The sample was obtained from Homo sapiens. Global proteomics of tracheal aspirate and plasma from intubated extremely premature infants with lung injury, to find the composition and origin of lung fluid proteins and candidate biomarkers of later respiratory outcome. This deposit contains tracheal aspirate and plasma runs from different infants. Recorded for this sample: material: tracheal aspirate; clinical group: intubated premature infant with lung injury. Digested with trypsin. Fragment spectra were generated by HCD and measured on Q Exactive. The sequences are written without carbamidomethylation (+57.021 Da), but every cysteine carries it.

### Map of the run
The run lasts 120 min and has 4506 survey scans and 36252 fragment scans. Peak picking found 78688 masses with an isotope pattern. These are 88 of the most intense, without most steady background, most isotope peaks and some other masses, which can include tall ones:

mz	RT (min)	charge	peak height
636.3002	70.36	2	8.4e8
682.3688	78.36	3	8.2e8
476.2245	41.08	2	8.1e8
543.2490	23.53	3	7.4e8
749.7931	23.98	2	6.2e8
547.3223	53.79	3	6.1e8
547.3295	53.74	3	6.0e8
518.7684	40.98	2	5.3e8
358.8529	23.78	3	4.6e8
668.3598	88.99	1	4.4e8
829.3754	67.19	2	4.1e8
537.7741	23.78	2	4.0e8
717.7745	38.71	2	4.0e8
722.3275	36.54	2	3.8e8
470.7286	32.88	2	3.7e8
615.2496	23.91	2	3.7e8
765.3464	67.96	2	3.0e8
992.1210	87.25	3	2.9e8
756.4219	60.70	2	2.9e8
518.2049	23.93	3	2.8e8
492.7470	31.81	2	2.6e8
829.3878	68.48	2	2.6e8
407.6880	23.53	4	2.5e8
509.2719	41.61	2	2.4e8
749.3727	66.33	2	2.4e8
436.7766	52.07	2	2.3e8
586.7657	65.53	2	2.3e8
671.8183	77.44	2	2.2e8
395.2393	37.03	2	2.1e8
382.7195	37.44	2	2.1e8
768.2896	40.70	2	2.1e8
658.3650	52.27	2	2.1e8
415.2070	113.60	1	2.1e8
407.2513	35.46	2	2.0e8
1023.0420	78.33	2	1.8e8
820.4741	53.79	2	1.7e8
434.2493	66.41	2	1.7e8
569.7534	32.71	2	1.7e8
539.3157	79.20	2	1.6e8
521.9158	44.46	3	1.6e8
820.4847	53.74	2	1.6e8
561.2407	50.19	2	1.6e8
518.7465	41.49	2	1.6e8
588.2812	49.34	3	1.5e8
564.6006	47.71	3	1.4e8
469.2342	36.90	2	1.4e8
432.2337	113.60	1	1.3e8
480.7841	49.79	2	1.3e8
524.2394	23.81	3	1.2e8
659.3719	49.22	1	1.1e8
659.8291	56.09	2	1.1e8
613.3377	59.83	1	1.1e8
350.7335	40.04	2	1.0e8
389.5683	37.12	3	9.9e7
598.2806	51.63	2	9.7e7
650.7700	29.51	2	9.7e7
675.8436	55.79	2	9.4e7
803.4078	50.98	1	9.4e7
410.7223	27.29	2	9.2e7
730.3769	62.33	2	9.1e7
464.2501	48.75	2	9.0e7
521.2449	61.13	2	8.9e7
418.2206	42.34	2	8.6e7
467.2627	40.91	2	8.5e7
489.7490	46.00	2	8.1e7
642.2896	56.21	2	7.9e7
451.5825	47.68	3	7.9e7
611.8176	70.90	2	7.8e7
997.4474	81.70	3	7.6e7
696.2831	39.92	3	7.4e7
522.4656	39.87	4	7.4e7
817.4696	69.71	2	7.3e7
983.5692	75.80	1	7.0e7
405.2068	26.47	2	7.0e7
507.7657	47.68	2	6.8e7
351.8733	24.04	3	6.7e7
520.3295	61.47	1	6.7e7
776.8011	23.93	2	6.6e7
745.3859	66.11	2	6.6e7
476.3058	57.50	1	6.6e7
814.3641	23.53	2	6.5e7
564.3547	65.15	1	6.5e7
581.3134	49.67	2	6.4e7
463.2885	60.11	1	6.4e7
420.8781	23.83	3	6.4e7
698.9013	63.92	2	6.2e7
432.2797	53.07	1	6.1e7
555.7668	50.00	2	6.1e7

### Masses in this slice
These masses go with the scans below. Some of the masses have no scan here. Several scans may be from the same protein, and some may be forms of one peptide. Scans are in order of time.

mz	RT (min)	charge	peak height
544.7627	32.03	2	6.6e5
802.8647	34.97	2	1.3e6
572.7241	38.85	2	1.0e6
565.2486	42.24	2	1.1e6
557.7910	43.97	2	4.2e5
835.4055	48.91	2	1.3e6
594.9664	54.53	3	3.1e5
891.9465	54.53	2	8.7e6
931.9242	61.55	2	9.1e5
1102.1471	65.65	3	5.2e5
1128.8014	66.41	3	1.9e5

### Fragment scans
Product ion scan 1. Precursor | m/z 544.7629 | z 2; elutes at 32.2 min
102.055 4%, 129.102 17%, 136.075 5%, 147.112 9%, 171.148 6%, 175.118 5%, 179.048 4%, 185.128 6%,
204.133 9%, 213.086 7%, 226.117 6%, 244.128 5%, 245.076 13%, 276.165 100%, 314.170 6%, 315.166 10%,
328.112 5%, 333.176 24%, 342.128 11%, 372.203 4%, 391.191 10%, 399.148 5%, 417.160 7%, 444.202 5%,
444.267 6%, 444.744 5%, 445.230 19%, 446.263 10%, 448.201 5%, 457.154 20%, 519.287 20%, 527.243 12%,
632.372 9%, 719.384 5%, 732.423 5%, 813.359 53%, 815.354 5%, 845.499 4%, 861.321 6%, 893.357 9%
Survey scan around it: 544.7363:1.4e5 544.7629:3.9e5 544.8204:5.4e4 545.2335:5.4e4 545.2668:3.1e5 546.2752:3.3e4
Fragment matches:
y1 +R: 175.118
y2 +T: 276.165
y3 +D: 391.191
y4 +K: 519.287
y5 +I: 632.372
b2 +[Gln->pyro-Glu]-QT: 213.086
b3 +D: 328.112
b4 +E: 457.154
b7 +IKD: 813.359
y6-H2O++: 372.203
int. KD: 244.128
int. DE: 245.076
imm(E): 102.055
Proposed peptide: [Gln->pyro-Glu]-QTDEIKDTR
Certainty: 0.99
Other candidates: n/a

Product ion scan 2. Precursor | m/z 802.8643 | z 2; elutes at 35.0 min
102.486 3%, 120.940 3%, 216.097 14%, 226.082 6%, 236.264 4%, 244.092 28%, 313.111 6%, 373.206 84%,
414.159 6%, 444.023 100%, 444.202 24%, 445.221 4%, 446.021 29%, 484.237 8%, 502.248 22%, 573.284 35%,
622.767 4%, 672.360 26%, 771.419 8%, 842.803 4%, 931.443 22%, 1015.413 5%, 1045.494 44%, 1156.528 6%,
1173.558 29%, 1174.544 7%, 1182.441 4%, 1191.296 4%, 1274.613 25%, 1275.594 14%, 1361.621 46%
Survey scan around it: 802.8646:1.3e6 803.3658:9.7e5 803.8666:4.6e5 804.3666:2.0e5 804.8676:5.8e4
Fragment matches:
y3 +PEK: 373.206
y4 +E: 502.248
y5 +A: 573.284
y6 +V: 672.360
y7 +V: 771.419
y8 +C: 931.443
y9 +N: 1045.494
y10 +Q: 1173.558
y11 +T: 1274.613
y12 +S: 1361.621
b2 +NE: 244.092
y4-H2O: 484.237
y10-NH3: 1156.528
b2-H2O: 226.082
b3-H2O: 313.111
b4-H2O: 414.159
b9-NH3: 1015.413
a2: 216.097
Proposed peptide: NESTQNCVVAEPEK
Certainty: 0.99
Other candidates: n/a

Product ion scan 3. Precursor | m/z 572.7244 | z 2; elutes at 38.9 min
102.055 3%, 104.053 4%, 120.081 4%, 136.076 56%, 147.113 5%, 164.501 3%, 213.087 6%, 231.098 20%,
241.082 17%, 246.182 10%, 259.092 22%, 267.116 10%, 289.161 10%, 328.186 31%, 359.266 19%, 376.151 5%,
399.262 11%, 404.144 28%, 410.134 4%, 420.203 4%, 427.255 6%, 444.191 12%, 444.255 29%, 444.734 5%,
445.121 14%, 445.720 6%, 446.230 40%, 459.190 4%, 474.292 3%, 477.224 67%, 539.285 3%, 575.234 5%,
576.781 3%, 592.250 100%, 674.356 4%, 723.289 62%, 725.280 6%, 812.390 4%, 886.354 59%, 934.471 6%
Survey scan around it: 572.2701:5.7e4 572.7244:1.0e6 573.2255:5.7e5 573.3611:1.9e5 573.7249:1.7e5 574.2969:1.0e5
Fragment matches:
y2 +NR: 289.161
y3 +M: 420.203
y4 +G: 477.224
y5 +N[Deamidated]: 592.250
y6 +M: 723.289
y7 +Y: 886.354
b2 +EE: 259.092
b2-H2O: 241.082
b3-H2O: 404.144
a1: 102.055
a2: 231.098
imm(M): 104.053
imm(Y): 136.076
Proposed peptide: EEYMN[Deamidated]GMNR
Certainty: 0.99
Other candidates: n/a

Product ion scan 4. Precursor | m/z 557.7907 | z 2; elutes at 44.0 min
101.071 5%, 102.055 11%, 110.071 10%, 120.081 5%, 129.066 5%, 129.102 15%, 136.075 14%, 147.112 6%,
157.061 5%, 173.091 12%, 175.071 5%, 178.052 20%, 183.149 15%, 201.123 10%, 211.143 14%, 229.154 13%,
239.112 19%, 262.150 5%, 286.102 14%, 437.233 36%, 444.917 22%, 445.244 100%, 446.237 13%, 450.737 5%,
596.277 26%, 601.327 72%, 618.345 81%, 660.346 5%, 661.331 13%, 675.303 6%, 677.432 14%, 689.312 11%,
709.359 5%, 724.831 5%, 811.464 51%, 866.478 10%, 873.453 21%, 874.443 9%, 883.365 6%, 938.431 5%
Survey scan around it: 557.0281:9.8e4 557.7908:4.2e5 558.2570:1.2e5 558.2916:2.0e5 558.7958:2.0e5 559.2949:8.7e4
Fragment matches:
y2 +SR: 262.150
y5 +PLE: 601.327
y7 +PI: 811.464
b2 +SS: 175.071
b2-H2O: 157.061
b3-H2O: 286.102
imm(E): 102.055
Proposed peptide: SSEPIPLESR
Certainty: 0.80
Other candidates: n/a

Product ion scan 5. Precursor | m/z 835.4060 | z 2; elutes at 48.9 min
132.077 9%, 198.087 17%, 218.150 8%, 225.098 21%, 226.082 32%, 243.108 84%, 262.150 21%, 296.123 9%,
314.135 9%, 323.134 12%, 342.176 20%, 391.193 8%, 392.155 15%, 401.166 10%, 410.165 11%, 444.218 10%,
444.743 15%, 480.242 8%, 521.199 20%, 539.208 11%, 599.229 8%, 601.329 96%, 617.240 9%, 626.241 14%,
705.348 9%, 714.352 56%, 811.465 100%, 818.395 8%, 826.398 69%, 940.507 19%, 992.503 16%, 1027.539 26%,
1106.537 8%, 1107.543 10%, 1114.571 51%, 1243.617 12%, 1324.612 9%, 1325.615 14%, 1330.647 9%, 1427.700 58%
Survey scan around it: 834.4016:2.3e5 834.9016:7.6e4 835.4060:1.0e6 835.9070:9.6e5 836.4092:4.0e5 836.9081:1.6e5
Fragment matches:
y2 +SR: 262.150
y3 +E: 391.193
y5 +PL: 601.329
y7 +PI: 811.465
y8 +E: 940.507
y9 +S: 1027.539
y10 +S: 1114.571
y11 +E: 1243.617
y12 +S: 1330.647
y13 +P: 1427.700
y13++: 714.352
b2 +QN: 243.108
y13-H2O++: 705.348
b2-H2O: 225.098
b2-NH3: 226.082
b3-NH3: 323.134
b4-NH3: 410.165
b5-NH3: 539.208
b6-NH3: 626.241
p-H2O++: 826.398
int. PSE-H2O: 296.123
int. PSE: 314.135
int. PSES: 401.166
int. PSESSE: 617.240
Proposed peptide: QNPSESSEPIPLESR
Certainty: 0.99
Other candidates: n/a

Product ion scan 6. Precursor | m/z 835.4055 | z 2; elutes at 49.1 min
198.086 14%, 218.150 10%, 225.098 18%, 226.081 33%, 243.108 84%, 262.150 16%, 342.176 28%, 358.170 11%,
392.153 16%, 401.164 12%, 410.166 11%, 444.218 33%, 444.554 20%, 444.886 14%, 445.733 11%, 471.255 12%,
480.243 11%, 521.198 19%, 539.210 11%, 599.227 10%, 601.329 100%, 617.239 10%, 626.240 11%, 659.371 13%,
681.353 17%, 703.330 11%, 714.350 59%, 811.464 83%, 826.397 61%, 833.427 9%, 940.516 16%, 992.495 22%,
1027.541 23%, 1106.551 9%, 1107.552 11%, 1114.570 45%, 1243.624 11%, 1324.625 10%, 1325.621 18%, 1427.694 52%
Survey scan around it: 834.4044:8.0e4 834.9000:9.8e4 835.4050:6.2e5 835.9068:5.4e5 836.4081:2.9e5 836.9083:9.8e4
The same precursor as scan 5 and at about the same time. Recurring here: that scan's y2, y5, y7, y8, y9, y10, y13 and y13++.
Fragment matches:
y2 +SR: 262.150
y5 +PLE: 601.329
y7 +PI: 811.464
y8 +E: 940.516
y9 +S: 1027.541
y10 +S: 1114.570
y13 +PSE: 1427.694
y13++: 714.350
b2 +QN: 243.108
b2-H2O: 225.098
b2-NH3: 226.081
b4-NH3: 410.166
b5-NH3: 539.210
b6-NH3: 626.240
p-H2O++: 826.397
int. PSES: 401.164
int. PSESSE: 617.239
Proposed peptide: QNPSESSEPIPLESR
Certainty: 0.99
Other candidates: n/a

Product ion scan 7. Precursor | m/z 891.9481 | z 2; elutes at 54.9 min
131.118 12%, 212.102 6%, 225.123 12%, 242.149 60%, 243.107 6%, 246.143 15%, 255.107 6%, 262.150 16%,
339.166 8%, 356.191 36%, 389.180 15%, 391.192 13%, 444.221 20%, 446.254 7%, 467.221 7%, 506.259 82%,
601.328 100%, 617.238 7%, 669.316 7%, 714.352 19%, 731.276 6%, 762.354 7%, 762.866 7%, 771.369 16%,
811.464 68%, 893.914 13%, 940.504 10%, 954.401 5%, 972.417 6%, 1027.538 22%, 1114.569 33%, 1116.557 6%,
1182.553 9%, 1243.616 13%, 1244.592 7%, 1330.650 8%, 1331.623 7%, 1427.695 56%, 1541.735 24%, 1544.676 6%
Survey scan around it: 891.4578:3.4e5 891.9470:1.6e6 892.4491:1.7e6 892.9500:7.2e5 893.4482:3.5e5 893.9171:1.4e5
Compared with scan 5, the neutral mass is about 113.08 Da heavier. Recurring here: scan 5's y7, y8, y9, y10, y11, y12, y13 and y13++. Moved by the same mass: scan 5's b2 to 356.191 (b3 here).
Fragment matches:
y2 +SR: 262.150
y3 +E: 391.192
y5 +PL: 601.328
y7 +PI: 811.464
y8 +E: 940.504
y9 +S: 1027.538
y10 +S: 1114.569
y11 +E: 1243.616
y12 +S: 1330.650
y13 +P: 1427.695
y13++: 714.352
y14 +N: 1541.735
y14++: 771.369
b2 +LQ: 242.149
b3 +N: 356.191
b6 +PSE: 669.316
b9 +SSE: 972.417
b11 +PI: 1182.553
y14-NH3++: 762.866
b2-NH3: 225.123
b3-NH3: 339.166
int. NP: 212.102
int. QN: 243.107
int. PSESSE: 617.238
Proposed peptide: LQNPSESSEPIPLESR
Certainty: 0.99
Other candidates: n/a

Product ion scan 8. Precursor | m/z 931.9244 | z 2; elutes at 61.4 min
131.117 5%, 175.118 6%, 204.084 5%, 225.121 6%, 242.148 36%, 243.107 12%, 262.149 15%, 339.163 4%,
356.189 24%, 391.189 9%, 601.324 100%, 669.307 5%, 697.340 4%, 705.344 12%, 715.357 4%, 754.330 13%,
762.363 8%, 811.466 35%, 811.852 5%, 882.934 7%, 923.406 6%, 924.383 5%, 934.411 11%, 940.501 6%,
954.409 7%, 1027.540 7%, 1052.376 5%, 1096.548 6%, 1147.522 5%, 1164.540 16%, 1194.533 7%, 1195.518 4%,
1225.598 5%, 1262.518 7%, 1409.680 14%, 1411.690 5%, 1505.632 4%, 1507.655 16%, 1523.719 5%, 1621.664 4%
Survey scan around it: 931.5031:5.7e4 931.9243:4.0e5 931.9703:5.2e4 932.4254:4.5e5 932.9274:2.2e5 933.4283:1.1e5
Compared with scan 7, the neutral mass is about 79.95 Da heavier. Shared peaks include that scan's b3, b6, y2, y3, y5, y7, y8 and y9. Shifted by that mass, divided by the ion's charge: that scan's b9 to 1052.376, b11 to 1262.518, y10 to 1194.533, y13 to 1507.655, y13++ to 754.330.
Fragment matches:
y1 +R: 175.118
y2 +S: 262.149
y3 +E: 391.189
y5 +PL: 601.324
y7 +PI: 811.466
y8 +E: 940.501
y9 +S: 1027.540
y10 +S[Phospho]: 1194.533
y13 +PSE: 1507.655
y13++: 754.330
b2 +LQ: 242.148
b3 +N: 356.189
b6 +PSE: 669.307
b9 +S[Phospho]SE: 1052.376
b11 +PI: 1262.518
y10-H3PO4: 1096.548
y11-H3PO4: 1225.598
y13-H3PO4: 1409.680
y13-H3PO4++: 705.344
y14-H3PO4: 1523.719
y14-H3PO4++: 762.363
b2-NH3: 225.121
b3-NH3: 339.163
b9-H3PO4: 954.409
b11-H3PO4: 1164.540
p-H3PO4++: 882.934
p-NH3++: 923.406
int. QN: 243.107
Proposed peptide: LQNPSES[Phospho]SEPIPLESR
Certainty: 0.95
Other candidates: n/a

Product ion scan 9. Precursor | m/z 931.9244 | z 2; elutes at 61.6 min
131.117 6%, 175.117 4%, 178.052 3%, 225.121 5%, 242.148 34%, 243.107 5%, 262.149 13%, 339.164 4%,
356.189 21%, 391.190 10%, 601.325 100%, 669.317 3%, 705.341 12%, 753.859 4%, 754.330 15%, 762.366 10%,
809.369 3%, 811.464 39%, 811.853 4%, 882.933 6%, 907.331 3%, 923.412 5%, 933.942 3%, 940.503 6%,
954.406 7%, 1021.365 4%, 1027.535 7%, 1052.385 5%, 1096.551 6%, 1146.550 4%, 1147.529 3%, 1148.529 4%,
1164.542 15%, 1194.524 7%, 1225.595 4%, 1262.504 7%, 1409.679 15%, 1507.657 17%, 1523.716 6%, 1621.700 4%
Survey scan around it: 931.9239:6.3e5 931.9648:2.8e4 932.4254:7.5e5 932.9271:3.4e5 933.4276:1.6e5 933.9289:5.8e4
Same precursor as scan 8 and at about the same time. The peaks in common include that scan's y3, y5, y7, y8, y9, y10, y13 and y13++.
Fragment matches:
y1 +R: 175.117
y2 +S: 262.149
y3 +E: 391.190
y5 +PL: 601.325
y7 +PI: 811.464
y8 +E: 940.503
y9 +S: 1027.535
y10 +S[Phospho]: 1194.524
y13 +PSE: 1507.657
y13++: 754.330
y14 +N: 1621.700
b2 +LQ: 242.148
b3 +N: 356.189
b6 +PSE: 669.317
b9 +S[Phospho]SE: 1052.385
y10-H3PO4: 1096.551
y11-H3PO4: 1225.595
y13-H3PO4: 1409.679
y13-H3PO4++: 705.341
y14-H3PO4: 1523.716
y14-H3PO4++: 762.366
b2-NH3: 225.121
b3-NH3: 339.164
b9-H3PO4: 954.406
b11-H3PO4: 1164.542
p-H3PO4++: 882.933
p-NH3++: 923.412
int. QN: 243.107
Proposed peptide: LQNPSES[Phospho]SEPIPLESR
Certainty: 0.98
Other candidates: n/a

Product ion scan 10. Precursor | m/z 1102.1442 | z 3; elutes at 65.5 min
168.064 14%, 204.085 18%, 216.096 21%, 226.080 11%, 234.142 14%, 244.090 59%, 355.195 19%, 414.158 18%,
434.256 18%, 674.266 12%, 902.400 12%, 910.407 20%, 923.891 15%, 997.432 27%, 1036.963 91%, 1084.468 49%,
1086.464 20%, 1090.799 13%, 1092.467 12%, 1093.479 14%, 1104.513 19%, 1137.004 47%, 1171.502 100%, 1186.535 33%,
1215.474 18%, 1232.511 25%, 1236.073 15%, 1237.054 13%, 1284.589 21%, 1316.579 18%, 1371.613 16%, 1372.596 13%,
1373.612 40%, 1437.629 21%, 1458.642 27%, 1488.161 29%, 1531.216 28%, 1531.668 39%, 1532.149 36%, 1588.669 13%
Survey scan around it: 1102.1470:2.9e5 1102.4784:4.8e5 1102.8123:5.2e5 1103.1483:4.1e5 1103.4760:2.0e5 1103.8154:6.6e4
Fragment matches:
y2 +SK: 234.142
y4 +SL: 434.256
y8: 910.407
y9 +S: 997.432
y10 +S: 1084.468
y11 +S: 1171.502
y12 +I: 1284.589
y13 +S: 1371.613
y14 +S: 1458.642
y19++: 1036.963
y21++ +AE: 1137.004
y22++ +V: 1186.535
y23++ +V: 1236.073
b2 +NE: 244.090
b6: 674.266
b11: 1232.511
b16++: 923.891
y20-H2O++: 1092.467
b2-H2O: 226.080
b4-H2O: 414.158
b11-NH3: 1215.474
a2: 216.096
int. PEK: 355.195
Proposed peptide: NESTQNCVVAEPEKMESSISSSSEEMSLSK
Certainty: 0.99
Other candidates: n/a

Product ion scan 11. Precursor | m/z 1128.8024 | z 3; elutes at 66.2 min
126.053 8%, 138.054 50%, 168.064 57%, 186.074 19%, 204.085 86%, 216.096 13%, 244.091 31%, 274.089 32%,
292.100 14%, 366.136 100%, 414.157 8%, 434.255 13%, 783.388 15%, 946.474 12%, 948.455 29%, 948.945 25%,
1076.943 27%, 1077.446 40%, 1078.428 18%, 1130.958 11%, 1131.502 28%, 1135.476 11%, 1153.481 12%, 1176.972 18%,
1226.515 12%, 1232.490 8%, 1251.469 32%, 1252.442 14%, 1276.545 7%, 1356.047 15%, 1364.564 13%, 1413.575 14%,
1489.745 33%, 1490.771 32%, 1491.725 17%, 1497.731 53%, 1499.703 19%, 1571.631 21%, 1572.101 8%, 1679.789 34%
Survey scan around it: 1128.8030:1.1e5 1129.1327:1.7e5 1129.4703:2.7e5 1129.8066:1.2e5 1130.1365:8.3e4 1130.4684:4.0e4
Fragment matches:
y4: 434.255
y11: 1251.469
y12 +I: 1364.564
y19++: 1076.943
y21++ +AE: 1176.972
y22++ +V: 1226.515
y24++ +CV: 1356.047
b2 +NE: 244.091
y11-H3PO4: 1153.481
b4-H2O: 414.157
a2: 216.096
y19++ M+1: 1077.446
Proposed peptide: NESTQNCVVAEPEKMESSISSSS[Phospho]EEMSLSK
Certainty: 0.20
Other candidates: NESTQNCVVAEPEKMESSISSS[Phospho]SEEMSLSK [0.15]; NESTQNCVVAEPEKMESSISS[Phospho]SSEEMSLSK [0.10]; NESTQNCVVAEPEKMESSIS[Phospho]SSSEEMSLSK [0.05]
Same sequence; the site is what is uncertain.

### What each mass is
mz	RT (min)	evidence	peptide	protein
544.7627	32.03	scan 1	[Gln->pyro-Glu]-QTDEIKDTR	CSN1S1
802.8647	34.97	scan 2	NESTQNCVVAEPEK	CSN1S1
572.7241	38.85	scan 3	EEYMN[Deamidated]GMNR	CSN1S1
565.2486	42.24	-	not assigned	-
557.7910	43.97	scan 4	SSEPIPLESR (uncertain)	CSN1S1, if the peptide is right
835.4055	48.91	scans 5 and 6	QNPSESSEPIPLESR	CSN1S1
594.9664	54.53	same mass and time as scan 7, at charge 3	LQNPSESSEPIPLESR	CSN1S1
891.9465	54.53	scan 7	LQNPSESSEPIPLESR	CSN1S1
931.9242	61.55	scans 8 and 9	LQNPSES[Phospho]SEPIPLESR	CSN1S1
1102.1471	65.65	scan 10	NESTQNCVVAEPEKMESSISSSSEEMSLSK	CSN1S1
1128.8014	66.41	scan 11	NESTQNCVVAEPEKMESSISSSS[Phospho]EEMSLSK (only a guess)	CSN1S1, if the peptide is right

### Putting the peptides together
- Scans 1, 2, 3, 5, 6, 7, 8, 9 and 10: 6 peptides of Alpha-S1-casein (CSN1S1, P47710). These scans cover residues 27-51 and 60-98 of its 185 residues. Scans 4 and 11 may belong here too.